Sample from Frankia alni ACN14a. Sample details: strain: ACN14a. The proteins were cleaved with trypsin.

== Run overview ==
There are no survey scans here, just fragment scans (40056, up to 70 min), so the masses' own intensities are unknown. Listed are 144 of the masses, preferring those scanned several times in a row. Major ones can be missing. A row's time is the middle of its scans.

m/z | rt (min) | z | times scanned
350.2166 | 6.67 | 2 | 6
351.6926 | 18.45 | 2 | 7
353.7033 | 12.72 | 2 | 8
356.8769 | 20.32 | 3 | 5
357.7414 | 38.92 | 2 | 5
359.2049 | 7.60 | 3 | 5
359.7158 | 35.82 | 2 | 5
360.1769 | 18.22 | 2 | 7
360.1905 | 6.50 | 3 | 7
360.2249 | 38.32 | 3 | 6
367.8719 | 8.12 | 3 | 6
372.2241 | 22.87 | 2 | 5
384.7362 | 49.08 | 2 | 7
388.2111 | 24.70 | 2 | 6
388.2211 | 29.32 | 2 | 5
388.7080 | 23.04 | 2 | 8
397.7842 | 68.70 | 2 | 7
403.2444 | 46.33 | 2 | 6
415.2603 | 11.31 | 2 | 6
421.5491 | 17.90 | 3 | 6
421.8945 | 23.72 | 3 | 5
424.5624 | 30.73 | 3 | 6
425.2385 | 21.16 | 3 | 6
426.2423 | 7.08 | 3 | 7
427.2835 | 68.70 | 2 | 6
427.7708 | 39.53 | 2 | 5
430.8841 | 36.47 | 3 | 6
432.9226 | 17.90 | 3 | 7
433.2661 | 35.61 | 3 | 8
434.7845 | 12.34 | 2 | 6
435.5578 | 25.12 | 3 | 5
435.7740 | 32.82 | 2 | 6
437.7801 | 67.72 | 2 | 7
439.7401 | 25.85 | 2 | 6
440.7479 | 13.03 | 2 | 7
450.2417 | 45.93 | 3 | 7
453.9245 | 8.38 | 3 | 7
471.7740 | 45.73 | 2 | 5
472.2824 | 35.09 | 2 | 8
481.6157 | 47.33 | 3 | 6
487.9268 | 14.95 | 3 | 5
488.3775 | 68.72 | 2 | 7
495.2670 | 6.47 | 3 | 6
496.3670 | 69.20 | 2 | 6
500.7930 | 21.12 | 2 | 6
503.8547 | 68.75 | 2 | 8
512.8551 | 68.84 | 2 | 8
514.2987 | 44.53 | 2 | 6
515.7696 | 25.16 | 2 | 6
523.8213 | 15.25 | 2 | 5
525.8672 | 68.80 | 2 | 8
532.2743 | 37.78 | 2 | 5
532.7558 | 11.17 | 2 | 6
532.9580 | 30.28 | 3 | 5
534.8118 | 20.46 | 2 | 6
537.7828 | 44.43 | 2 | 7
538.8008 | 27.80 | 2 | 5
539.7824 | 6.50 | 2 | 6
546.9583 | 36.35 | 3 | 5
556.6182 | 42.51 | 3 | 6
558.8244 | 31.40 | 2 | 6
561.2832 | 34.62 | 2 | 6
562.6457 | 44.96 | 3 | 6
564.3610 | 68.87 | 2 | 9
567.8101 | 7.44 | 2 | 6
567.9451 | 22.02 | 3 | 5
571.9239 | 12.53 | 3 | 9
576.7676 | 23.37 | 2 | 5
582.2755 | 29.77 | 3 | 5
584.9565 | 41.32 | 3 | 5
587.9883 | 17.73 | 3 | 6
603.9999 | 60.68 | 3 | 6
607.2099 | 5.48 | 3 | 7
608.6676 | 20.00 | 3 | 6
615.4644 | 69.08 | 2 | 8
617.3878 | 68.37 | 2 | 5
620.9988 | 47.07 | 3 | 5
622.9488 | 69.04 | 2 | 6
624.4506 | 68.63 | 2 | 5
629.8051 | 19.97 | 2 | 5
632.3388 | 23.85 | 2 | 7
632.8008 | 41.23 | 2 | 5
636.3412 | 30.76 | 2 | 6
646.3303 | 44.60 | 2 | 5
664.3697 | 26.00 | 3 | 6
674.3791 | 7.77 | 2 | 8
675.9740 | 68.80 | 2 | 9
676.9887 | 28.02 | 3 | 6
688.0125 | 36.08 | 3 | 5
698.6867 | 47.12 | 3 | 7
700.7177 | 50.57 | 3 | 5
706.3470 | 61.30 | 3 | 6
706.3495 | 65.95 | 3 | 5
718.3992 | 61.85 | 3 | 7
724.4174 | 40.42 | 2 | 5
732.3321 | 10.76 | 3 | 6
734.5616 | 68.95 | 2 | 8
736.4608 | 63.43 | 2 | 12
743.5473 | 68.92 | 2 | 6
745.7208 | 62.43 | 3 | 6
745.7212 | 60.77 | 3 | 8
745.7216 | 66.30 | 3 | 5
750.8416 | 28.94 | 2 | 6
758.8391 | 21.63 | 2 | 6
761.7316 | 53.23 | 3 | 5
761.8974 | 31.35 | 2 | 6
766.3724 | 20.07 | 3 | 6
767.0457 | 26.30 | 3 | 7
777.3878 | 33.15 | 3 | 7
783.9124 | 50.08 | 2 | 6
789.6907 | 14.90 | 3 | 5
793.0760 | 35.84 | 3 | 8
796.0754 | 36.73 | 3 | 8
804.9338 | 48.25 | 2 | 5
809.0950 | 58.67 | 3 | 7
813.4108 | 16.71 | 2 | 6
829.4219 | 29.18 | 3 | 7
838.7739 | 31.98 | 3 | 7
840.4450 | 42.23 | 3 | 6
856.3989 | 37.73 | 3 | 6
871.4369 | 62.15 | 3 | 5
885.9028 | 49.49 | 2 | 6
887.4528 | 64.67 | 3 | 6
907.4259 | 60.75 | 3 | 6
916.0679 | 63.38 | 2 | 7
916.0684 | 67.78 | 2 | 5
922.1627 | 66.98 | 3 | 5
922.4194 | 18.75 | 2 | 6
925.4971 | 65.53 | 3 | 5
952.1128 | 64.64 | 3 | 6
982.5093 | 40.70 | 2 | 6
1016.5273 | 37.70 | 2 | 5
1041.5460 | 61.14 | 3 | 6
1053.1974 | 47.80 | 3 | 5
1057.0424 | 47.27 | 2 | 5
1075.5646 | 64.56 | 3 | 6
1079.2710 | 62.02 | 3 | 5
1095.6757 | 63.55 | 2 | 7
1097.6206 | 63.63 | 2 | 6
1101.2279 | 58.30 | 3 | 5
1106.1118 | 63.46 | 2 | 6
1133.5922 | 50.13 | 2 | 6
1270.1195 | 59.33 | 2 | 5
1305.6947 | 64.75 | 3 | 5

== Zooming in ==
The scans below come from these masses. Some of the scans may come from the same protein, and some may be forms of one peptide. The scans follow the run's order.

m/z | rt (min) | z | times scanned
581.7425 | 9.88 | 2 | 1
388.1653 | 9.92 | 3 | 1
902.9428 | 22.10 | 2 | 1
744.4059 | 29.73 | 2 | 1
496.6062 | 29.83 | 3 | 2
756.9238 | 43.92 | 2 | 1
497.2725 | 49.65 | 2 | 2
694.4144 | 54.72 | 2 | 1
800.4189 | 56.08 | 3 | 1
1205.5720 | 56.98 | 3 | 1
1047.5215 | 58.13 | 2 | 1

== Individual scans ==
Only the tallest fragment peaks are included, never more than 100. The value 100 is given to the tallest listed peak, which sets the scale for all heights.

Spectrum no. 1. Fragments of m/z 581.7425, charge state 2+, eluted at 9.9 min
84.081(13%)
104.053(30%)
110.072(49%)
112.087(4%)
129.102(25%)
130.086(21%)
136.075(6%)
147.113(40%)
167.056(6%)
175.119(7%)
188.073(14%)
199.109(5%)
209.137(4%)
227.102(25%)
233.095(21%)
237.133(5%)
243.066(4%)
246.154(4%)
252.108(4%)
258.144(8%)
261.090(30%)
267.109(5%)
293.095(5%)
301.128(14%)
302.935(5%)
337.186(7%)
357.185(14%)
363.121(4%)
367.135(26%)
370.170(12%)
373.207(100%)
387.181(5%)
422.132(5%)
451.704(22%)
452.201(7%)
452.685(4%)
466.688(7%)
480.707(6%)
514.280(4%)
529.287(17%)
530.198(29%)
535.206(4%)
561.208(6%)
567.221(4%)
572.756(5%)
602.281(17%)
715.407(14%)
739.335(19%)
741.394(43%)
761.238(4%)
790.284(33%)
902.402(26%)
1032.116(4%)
Fragment annotation: [(84.081, "immonium K-NH3"), (104.053, "immonium M"), (110.072, "immonium H"), (129.102, "y1-H2O"), (130.086, "y1-NH3"), (136.075, "immonium Y"), (147.113, "y1"), (199.109, "int. PE-CO"), (227.102, "int. PE"), (233.095, "a2"), (252.108, "int. HN"), (258.144, "y2-H2O"), (261.090, "b2"), (301.128, "int. YH"), (367.135, "int. HND"), (370.170, "y6 2+"), (373.207, "y3"), (451.704, "y7 2+"), (530.198, "int. YHND"), (561.208, "b4"), (602.281, "y5"), (739.335, "y6"), (790.284, "b6"), (902.402, "y7")]
Interpretation: MEYHNDPEK
Confidence: 98%

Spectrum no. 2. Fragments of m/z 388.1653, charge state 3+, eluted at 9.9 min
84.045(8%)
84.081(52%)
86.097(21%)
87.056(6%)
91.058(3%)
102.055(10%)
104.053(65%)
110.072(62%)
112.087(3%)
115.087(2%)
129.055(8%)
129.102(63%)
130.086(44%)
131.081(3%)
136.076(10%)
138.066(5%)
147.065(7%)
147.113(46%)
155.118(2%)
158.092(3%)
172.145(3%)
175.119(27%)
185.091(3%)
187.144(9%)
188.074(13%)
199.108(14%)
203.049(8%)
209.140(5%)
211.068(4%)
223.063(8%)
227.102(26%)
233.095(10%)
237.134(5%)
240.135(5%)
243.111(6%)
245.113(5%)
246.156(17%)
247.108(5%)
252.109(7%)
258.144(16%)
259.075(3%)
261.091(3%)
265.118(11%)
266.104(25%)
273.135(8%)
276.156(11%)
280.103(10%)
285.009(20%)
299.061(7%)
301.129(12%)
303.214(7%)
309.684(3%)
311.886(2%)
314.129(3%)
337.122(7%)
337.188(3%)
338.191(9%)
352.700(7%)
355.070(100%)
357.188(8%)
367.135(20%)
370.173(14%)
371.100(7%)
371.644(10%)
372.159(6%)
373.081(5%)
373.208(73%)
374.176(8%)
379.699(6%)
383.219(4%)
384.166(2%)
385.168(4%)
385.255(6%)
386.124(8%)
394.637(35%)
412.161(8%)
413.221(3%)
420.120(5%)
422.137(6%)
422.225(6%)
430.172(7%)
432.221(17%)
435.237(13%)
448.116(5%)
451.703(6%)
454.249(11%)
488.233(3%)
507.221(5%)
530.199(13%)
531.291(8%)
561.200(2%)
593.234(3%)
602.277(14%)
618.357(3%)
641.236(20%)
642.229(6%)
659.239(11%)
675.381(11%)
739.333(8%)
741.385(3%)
Same neutral mass as scan 1, at another charge and at about the same time. Recurring here: scan 1's b2, y1, y3, y5, y6, y6 2+ and y7 2+.
Fragment annotation: [(84.045, "immonium E-H2O"), (84.081, "immonium K-NH3"), (87.056, "immonium N"), (102.055, "immonium E"), (104.053, "immonium M"), (110.072, "immonium H"), (129.102, "y1-H2O"), (130.086, "y1-NH3"), (136.076, "immonium Y"), (147.113, "y1"), (233.095, "a2"), (258.144, "y2-H2O"), (261.091, "b2"), (276.156, "y2"), (367.135, "int. HND"), (370.173, "y6 2+"), (373.208, "y3"), (412.161, "int. EYH-H2O"), (430.172, "int. EYH"), (451.703, "y7 2+"), (488.233, "y4"), (507.221, "y8-H2O 2+"), (530.199, "int. YHND"), (602.277, "y5"), (739.333, "y6")]
Interpretation: MEYHNDPEK
Confidence: 99%

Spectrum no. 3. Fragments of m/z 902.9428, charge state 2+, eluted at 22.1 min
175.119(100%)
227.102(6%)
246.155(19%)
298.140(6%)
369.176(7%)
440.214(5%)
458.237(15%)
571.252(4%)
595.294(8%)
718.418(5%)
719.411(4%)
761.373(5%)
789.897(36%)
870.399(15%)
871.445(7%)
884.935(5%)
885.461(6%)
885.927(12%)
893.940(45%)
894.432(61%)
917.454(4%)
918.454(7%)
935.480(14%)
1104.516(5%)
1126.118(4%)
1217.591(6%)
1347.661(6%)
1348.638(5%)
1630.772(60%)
Fragment annotation: [(175.119, "y1"), (227.102, "b2"), (298.140, "b3"), (369.176, "b4"), (440.214, "b5"), (458.237, "y4"), (571.252, "b6"), (595.294, "y5"), (789.897, "y15 2+"), (870.399, "b9"), (893.940, "parent-H2O 2+"), (894.432, "parent-NH3 2+"), (917.454, "y8-H2O"), (918.454, "y8-NH3"), (935.480, "y8"), (1104.516, "y10-NH3"), (1217.591, "y11-NH3"), (1347.661, "b13"), (1348.638, "y12-NH3"), (1630.772, "b16")]
Interpretation: PEAAAMLGEPSRHPADR
Confidence: 99%

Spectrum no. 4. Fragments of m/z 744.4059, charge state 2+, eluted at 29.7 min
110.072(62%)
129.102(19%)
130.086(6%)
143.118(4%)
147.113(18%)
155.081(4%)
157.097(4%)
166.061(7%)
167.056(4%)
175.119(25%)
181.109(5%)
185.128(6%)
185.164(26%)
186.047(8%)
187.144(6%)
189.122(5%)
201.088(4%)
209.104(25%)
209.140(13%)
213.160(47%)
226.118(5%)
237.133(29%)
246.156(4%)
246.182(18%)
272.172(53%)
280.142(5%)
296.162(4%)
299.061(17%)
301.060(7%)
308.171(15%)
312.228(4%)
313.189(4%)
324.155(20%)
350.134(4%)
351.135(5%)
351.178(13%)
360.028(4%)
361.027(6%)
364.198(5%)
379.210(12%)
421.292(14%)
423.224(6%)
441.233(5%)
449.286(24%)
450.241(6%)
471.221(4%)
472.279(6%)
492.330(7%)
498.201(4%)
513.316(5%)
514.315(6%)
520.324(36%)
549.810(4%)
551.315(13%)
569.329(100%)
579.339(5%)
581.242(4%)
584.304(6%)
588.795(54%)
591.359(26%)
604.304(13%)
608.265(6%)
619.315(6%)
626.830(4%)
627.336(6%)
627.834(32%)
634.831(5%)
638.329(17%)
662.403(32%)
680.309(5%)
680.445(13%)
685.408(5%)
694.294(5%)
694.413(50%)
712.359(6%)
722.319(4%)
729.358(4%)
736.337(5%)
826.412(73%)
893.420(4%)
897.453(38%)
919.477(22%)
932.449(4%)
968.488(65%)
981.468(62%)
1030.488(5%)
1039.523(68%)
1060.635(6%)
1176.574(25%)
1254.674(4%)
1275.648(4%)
Fragment annotation: [(110.072, "immonium H"), (129.102, "y1-H2O"), (130.086, "y1-NH3"), (147.113, "y1"), (181.109, "int. HA-CO"), (185.164, "a2"), (209.104, "int. HA"), (209.140, "int. VH-CO"), (213.160, "b2"), (237.133, "int. VH"), (246.182, "y2"), (280.142, "int. HAA"), (308.171, "int. VHA"), (312.228, "b3"), (324.155, "int. PPE"), (351.178, "int. HAAA"), (379.210, "int. VHAA"), (421.292, "a4"), (423.224, "int. PPEV"), (449.286, "b4"), (472.279, "y4"), (492.330, "a5"), (520.324, "b5"), (551.315, "y5-H2O"), (569.329, "y5"), (581.242, "int. PC(cam)PPE"), (588.795, "y11 2+"), (591.359, "b6"), (638.329, "y12 2+"), (662.403, "b7"), (680.309, "int. PC(cam)PPEV"), (729.358, "y6"), (826.412, "y7"), (897.453, "y8"), (919.477, "b9"), (968.488, "y9"), (1039.523, "y10"), (1176.574, "y11"), (1275.648, "y12")]
Interpretation: LVVHAAAPC(cam)PPEVK
Confidence: 99%

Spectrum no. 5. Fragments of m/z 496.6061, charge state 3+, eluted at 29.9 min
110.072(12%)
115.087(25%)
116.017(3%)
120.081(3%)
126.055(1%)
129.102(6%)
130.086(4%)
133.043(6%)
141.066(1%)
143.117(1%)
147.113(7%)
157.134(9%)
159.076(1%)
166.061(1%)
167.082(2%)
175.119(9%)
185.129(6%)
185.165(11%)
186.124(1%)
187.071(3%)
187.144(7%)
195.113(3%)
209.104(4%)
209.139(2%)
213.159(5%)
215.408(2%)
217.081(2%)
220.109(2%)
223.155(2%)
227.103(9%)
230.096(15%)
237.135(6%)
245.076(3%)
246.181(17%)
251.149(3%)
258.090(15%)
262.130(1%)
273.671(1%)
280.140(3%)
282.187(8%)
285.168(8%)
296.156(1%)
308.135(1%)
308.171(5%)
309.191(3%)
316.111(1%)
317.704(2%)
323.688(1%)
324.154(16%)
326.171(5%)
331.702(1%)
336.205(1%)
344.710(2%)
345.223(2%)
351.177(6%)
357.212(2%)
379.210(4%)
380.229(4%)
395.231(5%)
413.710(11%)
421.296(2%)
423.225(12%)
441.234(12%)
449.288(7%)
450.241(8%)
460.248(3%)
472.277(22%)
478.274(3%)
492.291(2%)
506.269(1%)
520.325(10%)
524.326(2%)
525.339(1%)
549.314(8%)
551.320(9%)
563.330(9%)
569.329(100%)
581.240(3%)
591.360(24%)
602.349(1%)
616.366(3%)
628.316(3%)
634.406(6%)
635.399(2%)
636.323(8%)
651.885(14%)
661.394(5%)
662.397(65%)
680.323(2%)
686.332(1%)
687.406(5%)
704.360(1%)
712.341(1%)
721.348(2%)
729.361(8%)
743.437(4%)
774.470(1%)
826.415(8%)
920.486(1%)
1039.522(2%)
Same neutral mass as scan 4, in a different charge state and at about the same time. Recurring here: scan 4's b7, y1, y2, y4, y5, y6, y7 and y10.
Fragment annotation: [(110.072, "immonium H"), (129.102, "y1-H2O"), (130.086, "y1-NH3"), (133.043, "immonium C(cam)"), (147.113, "y1"), (185.165, "a2"), (195.113, "int. PP"), (209.104, "int. HA"), (209.139, "int. VH-CO"), (213.159, "b2"), (227.103, "int. PE"), (230.096, "int. PC(cam)-CO"), (237.135, "int. VH"), (246.181, "y2"), (258.090, "int. PC(cam)"), (280.140, "int. HAA"), (285.168, "y5 2+"), (308.171, "int. VHA"), (324.154, "int. PPE"), (326.171, "int. PEV"), (331.702, "b7 2+"), (336.205, "int. VVH"), (351.177, "int. HAAA"), (357.212, "y3-H2O"), (379.210, "int. VHAA"), (380.229, "b8 2+"), (413.710, "y7 2+"), (423.225, "int. PPEV"), (449.288, "b4"), (460.248, "b9 2+"), (472.277, "y4"), (520.325, "b5"), (551.320, "y5-H2O"), (569.329, "y5"), (581.240, "int. PC(cam)PPE"), (591.360, "b6"), (634.406, "a7"), (662.397, "b7"), (729.361, "y6"), (826.415, "y7"), (1039.522, "y10")]
Interpretation: LVVHAAAPC(cam)PPEVK
Confidence: 99%

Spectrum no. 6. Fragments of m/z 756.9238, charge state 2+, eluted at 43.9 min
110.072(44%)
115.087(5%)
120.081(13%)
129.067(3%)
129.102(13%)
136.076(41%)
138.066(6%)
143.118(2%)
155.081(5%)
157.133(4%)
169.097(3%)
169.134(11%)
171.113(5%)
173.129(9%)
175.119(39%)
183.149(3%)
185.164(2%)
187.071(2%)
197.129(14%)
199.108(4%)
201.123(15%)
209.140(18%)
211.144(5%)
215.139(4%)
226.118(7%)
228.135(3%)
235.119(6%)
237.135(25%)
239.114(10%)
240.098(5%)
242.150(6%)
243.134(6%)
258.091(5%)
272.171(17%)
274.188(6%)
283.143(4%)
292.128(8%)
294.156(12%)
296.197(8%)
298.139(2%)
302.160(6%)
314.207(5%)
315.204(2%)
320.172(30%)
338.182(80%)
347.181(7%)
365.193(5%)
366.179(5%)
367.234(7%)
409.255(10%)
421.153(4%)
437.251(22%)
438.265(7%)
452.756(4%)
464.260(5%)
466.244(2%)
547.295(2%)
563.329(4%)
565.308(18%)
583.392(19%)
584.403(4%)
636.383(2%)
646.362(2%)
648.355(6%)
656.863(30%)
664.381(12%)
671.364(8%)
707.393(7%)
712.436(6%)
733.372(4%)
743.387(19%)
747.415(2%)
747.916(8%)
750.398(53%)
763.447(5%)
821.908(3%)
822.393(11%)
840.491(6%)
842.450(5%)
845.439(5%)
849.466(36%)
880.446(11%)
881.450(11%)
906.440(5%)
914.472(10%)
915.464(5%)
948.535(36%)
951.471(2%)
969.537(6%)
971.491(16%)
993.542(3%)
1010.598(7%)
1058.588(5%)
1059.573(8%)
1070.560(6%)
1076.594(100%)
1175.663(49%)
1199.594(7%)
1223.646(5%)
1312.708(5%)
Fragment annotation: [(110.072, "immonium H"), (120.081, "immonium F"), (169.134, "int. VP-CO"), (171.113, "int. PT-CO"), (173.129, "a2"), (175.119, "y1"), (197.129, "int. VP"), (199.108, "int. PT"), (201.123, "b2"), (209.140, "int. HV-CO"), (228.135, "int. VQ"), (237.135, "int. HV"), (239.114, "int. TH"), (274.188, "y2"), (296.197, "int. VVP"), (320.172, "b3-H2O"), (338.182, "b3"), (365.193, "int. HVQ"), (409.255, "a4"), (437.251, "b4"), (464.260, "int. HVQV"), (466.244, "int. THVQ"), (547.295, "b5-H2O"), (565.308, "b5"), (636.383, "a6"), (646.362, "b6-H2O"), (648.355, "y11-NH3 2+"), (656.863, "y11 2+"), (664.381, "b6"), (707.393, "y12 2+"), (733.372, "y6-NH3"), (747.916, "parent-H2O 2+"), (750.398, "y6"), (763.447, "b7"), (849.466, "y7"), (948.535, "y8"), (1058.588, "y9-H2O"), (1059.573, "y9-NH3"), (1076.594, "y9"), (1175.663, "y10")]
Interpretation: VTHVQVVPTMFVR
Confidence: 99%

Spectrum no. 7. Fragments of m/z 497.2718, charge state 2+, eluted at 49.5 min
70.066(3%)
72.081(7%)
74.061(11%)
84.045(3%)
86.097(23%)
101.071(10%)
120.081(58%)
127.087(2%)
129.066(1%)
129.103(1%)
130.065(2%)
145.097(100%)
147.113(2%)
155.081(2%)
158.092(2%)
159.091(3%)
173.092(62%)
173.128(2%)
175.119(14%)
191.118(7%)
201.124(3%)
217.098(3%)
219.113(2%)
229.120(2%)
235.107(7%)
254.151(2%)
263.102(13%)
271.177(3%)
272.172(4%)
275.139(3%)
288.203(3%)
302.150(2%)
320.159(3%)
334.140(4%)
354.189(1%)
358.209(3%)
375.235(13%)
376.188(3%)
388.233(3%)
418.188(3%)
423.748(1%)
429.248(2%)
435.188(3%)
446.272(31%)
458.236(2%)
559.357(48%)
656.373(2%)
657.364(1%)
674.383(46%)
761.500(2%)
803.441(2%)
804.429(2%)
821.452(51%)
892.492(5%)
Fragment annotation: [(74.061, "a1"), (86.097, "immonium L/I"), (120.081, "immonium F"), (145.097, "a2"), (155.081, "b2-H2O"), (158.092, "y1-NH3"), (173.092, "b2"), (173.128, "int. SL-CO"), (175.119, "y1"), (191.118, "int. AF-CO"), (201.124, "int. SL"), (219.113, "int. AF"), (229.120, "int. DL"), (235.107, "int. FD-CO"), (263.102, "int. FD"), (271.177, "y2-NH3"), (288.203, "y2"), (302.150, "b3-H2O"), (320.159, "b3"), (334.140, "int. AFD"), (358.209, "y3-NH3"), (375.235, "y3"), (376.188, "int. FDL"), (429.248, "y4-NH3"), (435.188, "b4"), (446.272, "y4"), (559.357, "y5"), (656.373, "y6-H2O"), (657.364, "y6-NH3"), (674.383, "y6"), (803.441, "y7-H2O"), (804.429, "y7-NH3"), (821.452, "y7"), (892.492, "y8")]
Interpretation: TAFDLASLR
Confidence: 99%

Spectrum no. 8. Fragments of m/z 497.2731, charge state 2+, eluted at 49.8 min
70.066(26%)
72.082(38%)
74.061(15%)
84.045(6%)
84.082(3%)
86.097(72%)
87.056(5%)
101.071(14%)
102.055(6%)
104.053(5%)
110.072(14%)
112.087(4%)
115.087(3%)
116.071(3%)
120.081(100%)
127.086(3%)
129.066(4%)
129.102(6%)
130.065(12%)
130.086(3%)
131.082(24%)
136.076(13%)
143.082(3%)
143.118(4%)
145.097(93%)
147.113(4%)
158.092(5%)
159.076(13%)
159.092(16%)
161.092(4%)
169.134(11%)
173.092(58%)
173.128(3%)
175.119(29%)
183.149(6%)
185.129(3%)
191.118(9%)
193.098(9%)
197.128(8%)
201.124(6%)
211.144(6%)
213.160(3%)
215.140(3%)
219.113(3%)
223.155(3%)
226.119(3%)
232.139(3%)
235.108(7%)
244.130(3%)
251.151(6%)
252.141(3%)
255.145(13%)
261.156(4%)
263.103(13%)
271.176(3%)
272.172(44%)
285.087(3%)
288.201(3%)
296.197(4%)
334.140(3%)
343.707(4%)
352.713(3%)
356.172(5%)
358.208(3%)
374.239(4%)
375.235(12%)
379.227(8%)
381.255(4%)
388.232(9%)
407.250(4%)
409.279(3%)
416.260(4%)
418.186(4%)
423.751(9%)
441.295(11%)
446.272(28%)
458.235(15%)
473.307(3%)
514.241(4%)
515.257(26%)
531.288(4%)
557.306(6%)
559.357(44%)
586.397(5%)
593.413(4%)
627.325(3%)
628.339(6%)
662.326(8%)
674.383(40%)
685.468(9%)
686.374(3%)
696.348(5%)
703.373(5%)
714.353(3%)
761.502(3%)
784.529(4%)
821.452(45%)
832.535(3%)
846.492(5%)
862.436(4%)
The same precursor as scan 7 and at about the same time. Shared peaks include scan 7's b2, y1, y2, y3, y4, y5, y6 and y7.
Fragment annotation: [(74.061, "a1"), (86.097, "immonium L/I"), (112.087, "immonium R-NH3"), (120.081, "immonium F"), (131.082, "int. AS-CO"), (145.097, "a2"), (158.092, "y1-NH3"), (159.076, "int. AS"), (173.092, "b2"), (173.128, "int. SL-CO"), (175.119, "y1"), (185.129, "int. LA"), (191.118, "int. AF-CO"), (201.124, "int. SL"), (219.113, "int. AF"), (235.108, "int. FD-CO"), (263.103, "int. FD"), (271.176, "y2-NH3"), (288.201, "y2"), (334.140, "int. AFD"), (358.208, "y3-NH3"), (375.235, "y3"), (446.272, "y4"), (559.357, "y5"), (674.383, "y6"), (821.452, "y7")]
Interpretation: TAFDLASLR
Confidence: 99%
Further peaks fit a co-eluting peptide: LPVVLVINK (2+), giving y1 147.113, b2 211.144, y2 261.156, y3 374.239, b4 409.279, y4 473.307, y7 784.529

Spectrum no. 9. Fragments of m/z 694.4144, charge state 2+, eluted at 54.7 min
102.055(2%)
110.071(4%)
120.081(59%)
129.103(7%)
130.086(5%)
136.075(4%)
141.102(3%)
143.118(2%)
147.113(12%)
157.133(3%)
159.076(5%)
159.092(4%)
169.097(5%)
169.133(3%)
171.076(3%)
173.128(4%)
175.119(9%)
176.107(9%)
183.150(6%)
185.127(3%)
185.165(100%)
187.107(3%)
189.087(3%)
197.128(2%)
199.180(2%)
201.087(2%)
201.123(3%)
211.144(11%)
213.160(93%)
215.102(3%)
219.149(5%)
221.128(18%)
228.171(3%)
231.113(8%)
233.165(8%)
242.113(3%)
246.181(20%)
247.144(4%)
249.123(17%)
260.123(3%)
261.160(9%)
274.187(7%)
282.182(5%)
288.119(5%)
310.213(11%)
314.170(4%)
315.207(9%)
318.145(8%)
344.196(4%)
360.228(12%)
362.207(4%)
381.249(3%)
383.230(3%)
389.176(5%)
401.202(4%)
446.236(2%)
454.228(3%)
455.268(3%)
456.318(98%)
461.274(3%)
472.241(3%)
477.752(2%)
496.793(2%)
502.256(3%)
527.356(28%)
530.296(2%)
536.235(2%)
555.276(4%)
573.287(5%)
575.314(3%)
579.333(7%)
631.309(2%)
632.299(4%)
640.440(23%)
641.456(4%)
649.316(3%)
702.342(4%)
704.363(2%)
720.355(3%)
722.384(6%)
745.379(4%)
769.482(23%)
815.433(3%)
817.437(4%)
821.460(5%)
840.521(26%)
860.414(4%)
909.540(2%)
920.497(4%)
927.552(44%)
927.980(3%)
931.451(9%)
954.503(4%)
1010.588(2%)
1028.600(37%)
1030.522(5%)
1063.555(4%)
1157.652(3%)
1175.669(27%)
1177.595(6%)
Fragment annotation: [(102.055, "immonium E"), (120.081, "immonium F"), (129.103, "y1-H2O"), (130.086, "y1-NH3"), (141.102, "int. AP-CO"), (147.113, "y1"), (157.133, "int. LA-CO"), (159.076, "int. SA"), (169.097, "int. AP"), (171.076, "int. TS-H2O"), (183.150, "int. PI-CO"), (185.127, "int. LA"), (185.165, "a2"), (189.087, "int. TS"), (201.087, "int. AE"), (211.144, "int. PI"), (213.160, "b2"), (221.128, "int. FT-CO"), (228.171, "y2-H2O"), (231.113, "int. FT-H2O"), (233.165, "int. LF-CO"), (242.113, "int. TSA-H2O"), (246.181, "y2"), (249.123, "int. FT"), (260.123, "int. TSA"), (261.160, "int. LF"), (282.182, "int. LAP"), (288.119, "int. SAE"), (310.213, "int. PIV"), (314.170, "int. AEL"), (344.196, "int. LFT-H2O"), (360.228, "b3"), (362.207, "int. LFT"), (381.249, "int. APIV"), (401.202, "int. SAEL"), (456.318, "y4"), (461.274, "b4"), (527.356, "y5"), (530.296, "b5-H2O"), (579.333, "y11-H2O 2+"), (640.440, "y6"), (769.482, "y7"), (840.521, "y8"), (909.540, "y9-H2O"), (927.552, "y9"), (1010.588, "y10-H2O"), (1028.600, "y10"), (1157.652, "y11-H2O"), (1175.669, "y11")]
Interpretation: VLFTSAELAPIVK
Confidence: 99%
Further peaks fit a co-eluting peptide: LVFVADLADGDVR (2+), giving y1 175.119, y2 274.187, y4 446.236, y6 632.299, y8 860.414, y9 931.451, y10 1030.522

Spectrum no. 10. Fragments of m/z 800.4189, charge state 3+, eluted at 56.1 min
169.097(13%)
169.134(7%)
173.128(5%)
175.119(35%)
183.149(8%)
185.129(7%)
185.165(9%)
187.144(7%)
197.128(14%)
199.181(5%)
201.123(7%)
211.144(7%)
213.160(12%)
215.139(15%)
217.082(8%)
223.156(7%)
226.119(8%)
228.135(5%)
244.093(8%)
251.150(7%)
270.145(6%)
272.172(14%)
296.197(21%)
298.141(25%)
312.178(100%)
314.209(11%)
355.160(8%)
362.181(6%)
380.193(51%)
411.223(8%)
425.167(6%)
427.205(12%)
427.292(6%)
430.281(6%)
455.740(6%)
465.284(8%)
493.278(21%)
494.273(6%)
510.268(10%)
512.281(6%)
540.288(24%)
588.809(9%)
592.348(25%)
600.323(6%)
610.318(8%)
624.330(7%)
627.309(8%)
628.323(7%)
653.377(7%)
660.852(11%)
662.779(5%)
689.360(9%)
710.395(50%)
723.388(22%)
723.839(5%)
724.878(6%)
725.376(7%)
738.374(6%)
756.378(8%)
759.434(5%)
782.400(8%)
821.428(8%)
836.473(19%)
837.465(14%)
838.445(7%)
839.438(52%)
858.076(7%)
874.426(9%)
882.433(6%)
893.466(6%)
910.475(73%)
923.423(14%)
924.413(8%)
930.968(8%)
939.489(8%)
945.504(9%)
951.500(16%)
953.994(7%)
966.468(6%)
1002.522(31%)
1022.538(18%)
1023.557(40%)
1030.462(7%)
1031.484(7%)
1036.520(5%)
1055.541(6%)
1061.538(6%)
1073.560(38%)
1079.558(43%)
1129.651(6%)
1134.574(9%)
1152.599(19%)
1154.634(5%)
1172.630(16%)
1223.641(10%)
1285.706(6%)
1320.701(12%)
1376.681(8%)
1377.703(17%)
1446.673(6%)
Fragment annotation: [(169.097, "int. PA"), (175.119, "y1"), (185.129, "int. LA"), (185.165, "int. IV-CO"), (213.160, "int. IV"), (215.139, "a2"), (223.156, "int. HI-CO"), (226.119, "int. AGP"), (244.093, "int. DAG"), (251.150, "int. HI"), (298.141, "int. PAE"), (312.178, "y2"), (355.160, "int. GPAE"), (362.181, "b3-H2O"), (380.193, "b3"), (411.223, "y7-H2O 2+"), (427.205, "y3"), (455.740, "y8 2+"), (465.284, "a4"), (493.278, "b4"), (512.281, "y9 2+"), (540.288, "y4"), (588.809, "b11 2+"), (592.348, "b5"), (624.330, "b12 2+"), (653.377, "y5"), (660.852, "y12 2+"), (689.360, "y13 2+"), (710.395, "y6"), (723.388, "b6"), (724.878, "y14 2+"), (725.376, "y14 2+ M+1"), (782.400, "y15 2+"), (821.428, "y7-H2O"), (836.473, "b7"), (839.438, "y7"), (910.475, "y8"), (951.500, "b8"), (953.994, "y18 2+"), (1022.538, "b9"), (1023.557, "y9"), (1061.538, "b10-H2O"), (1079.558, "b10"), (1152.599, "y10"), (1223.641, "y11"), (1320.701, "y12"), (1376.681, "b13"), (1377.703, "y13")]
Interpretation: LEHIVMIDAGPAELAEGILDHR
Confidence: 99%
Further peaks fit a co-eluting peptide: ITVLVAGGELTDALAR (2+), giving b3 314.209, b4 427.292, y4 430.281, y7 759.434, y9 945.504, y10 1002.522, y11 1073.560, y12 1172.630, y13 1285.706

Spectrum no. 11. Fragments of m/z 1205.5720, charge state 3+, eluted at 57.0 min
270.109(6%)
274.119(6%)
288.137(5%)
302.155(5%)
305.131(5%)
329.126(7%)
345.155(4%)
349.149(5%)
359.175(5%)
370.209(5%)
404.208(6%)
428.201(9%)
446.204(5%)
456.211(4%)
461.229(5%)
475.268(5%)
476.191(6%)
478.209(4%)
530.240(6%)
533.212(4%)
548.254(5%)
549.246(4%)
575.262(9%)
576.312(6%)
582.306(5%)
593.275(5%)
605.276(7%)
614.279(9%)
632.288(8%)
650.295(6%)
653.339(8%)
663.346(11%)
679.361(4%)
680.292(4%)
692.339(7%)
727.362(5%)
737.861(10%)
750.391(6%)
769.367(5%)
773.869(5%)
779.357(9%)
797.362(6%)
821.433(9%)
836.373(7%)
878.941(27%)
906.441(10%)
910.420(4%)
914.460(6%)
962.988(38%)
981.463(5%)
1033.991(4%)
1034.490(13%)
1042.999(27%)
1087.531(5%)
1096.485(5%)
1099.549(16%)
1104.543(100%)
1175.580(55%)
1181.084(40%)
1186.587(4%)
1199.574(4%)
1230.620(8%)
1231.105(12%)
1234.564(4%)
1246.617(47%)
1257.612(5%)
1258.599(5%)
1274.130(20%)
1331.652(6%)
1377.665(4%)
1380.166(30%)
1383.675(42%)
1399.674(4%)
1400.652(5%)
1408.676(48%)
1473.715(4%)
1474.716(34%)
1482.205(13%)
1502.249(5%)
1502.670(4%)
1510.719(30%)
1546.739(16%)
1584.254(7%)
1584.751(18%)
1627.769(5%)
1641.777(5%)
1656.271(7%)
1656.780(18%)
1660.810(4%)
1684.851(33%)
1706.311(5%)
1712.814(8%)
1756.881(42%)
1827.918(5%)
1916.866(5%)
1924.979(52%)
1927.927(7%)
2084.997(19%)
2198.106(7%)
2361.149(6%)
Fragment annotation: [(270.109, "int. GPD"), (274.119, "int. WS"), (288.137, "int. MVG"), (302.155, "b3"), (329.126, "int. C(cam)PA"), (345.155, "int. TGW"), (349.149, "int. GSFG"), (359.175, "b4"), (428.201, "b5-H2O"), (446.204, "b5"), (475.268, "y4"), (575.262, "b6-H2O"), (576.312, "y5"), (582.306, "int. PLYHA"), (593.275, "b6"), (632.288, "b7-H2O"), (650.295, "b7"), (653.339, "int. PLYHAA"), (663.346, "y6"), (679.361, "int. PAPLYH"), (692.339, "y13 2+"), (769.367, "a8"), (773.869, "y14 2+"), (779.357, "b8-H2O"), (797.362, "b8"), (836.373, "b9-H2O"), (878.941, "y16 2+"), (906.441, "y8"), (914.460, "y17 2+"), (962.988, "y18 2+"), (1033.991, "y19-H2O 2+"), (1034.490, "y19-NH3 2+"), (1042.999, "y19 2+"), (1087.531, "y10-NH3"), (1099.549, "y20 2+"), (1104.543, "y10"), (1175.580, "y11"), (1181.084, "y21 2+"), (1230.620, "y22 2+"), (1234.564, "b13-H2O"), (1246.617, "y12"), (1274.130, "y23 2+"), (1331.652, "y24 2+"), (1380.166, "y25 2+"), (1383.675, "y13"), (1399.674, "y26-H2O 2+"), (1408.676, "y26 2+"), (1473.715, "y27-NH3 2+"), (1482.205, "y27 2+"), (1510.719, "y28 2+"), (1546.739, "y14"), (1584.254, "y29 2+"), (1584.751, "y29 2+ M+1"), (1627.769, "y30 2+"), (1656.271, "y31 2+"), (1656.780, "y31 2+ M+1"), (1756.881, "y16"), (1827.918, "y17"), (1924.979, "y18"), (2084.997, "y19"), (2198.106, "y20"), (2361.149, "y21")]
Interpretation: AMVGSFGFGPDSVYLC(cam)PAPLYHAAPTGWSTATQR picked at isotope +2
Confidence: 99%

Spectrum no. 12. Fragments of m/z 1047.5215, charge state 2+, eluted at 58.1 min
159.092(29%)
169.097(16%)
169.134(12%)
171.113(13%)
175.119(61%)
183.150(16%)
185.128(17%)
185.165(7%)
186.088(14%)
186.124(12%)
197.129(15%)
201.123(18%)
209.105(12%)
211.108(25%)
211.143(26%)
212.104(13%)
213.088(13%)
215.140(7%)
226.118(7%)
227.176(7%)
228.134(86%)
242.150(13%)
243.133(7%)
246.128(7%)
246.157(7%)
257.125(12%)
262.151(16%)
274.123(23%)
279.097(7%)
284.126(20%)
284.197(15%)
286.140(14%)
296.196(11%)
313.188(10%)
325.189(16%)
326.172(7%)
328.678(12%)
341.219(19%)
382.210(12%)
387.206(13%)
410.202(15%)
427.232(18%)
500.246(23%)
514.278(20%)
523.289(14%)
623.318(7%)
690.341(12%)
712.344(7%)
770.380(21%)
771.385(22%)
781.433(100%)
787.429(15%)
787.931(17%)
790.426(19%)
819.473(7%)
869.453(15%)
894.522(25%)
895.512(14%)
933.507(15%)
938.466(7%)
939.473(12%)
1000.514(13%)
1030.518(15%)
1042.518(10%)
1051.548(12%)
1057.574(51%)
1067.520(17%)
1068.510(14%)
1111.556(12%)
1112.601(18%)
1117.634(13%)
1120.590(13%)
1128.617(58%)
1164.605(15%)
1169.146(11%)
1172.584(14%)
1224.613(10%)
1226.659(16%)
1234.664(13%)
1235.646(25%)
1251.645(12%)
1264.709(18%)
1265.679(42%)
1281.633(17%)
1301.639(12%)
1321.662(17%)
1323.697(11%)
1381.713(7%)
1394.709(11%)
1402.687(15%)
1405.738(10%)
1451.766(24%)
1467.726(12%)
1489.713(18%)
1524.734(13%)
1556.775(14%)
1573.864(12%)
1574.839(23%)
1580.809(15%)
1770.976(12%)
Fragment annotation: [(175.119, "y1"), (185.128, "b2"), (262.151, "y2"), (284.197, "b3"), (690.341, "y6"), (938.466, "y8"), (1051.548, "y9"), (1394.709, "y13")]
Interpretation: LAVVMADGSAQLTFGELESR
Confidence: 65%

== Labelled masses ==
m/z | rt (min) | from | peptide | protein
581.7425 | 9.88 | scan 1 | MEYHNDPEK | Acyl-CoA synthetase, long-chain fatty acid:CoA ligase (Q0RQ81)
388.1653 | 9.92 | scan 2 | MEYHNDPEK | Acyl-CoA synthetase, long-chain fatty acid:CoA ligase (Q0RQ81)
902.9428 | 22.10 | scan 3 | PEAAAMLGEPSRHPADR | Acyl-CoA synthetase, long-chain fatty acid:CoA ligase (Q0RQ81)
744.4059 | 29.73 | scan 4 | LVVHAAAPC(cam)PPEVK | Acyl-CoA synthetase, long-chain fatty acid:CoA ligase (Q0RQ81)
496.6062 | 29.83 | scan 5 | LVVHAAAPC(cam)PPEVK | Acyl-CoA synthetase, long-chain fatty acid:CoA ligase (Q0RQ81)
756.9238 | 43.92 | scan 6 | VTHVQVVPTMFVR | Acyl-CoA synthetase, long-chain fatty acid:CoA ligase (Q0RQ81)
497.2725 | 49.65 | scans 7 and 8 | TAFDLASLR | Acyl-CoA synthetase, long-chain fatty acid:CoA ligase (Q0RQ81)
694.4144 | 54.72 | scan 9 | VLFTSAELAPIVK | Acyl-CoA synthetase, long-chain fatty acid:CoA ligase (Q0RQ81)
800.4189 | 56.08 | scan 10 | LEHIVMIDAGPAELAEGILDHR | Acyl-CoA synthetase, long-chain fatty acid:CoA ligase (Q0RQ81)
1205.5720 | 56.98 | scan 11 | AMVGSFGFGPDSVYLC(cam)PAPLYHAAPTGWSTATQR picked at isotope +2 | Acyl-CoA synthetase, long-chain fatty acid:CoA ligase (Q0RQ81)
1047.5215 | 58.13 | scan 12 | LAVVMADGSAQLTFGELESR (uncertain) | Acyl-CoA synthetase, long-chain fatty acid:CoA ligase (Q0RQ81), if the peptide is right

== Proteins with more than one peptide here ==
- Scans 1, 2, 3, 4, 5, 6, 7, 8, 9, 10 and 11: 8 peptides of Acyl-CoA synthetase, long-chain fatty acid:CoA ligase (FRAAL1640, Q0RQ81). These scans cover residues 2-18, 104-116, 125-146, 197-230, 255-267, 277-299 and 371-379 of its 515 residues. Scan 12 may belong here too.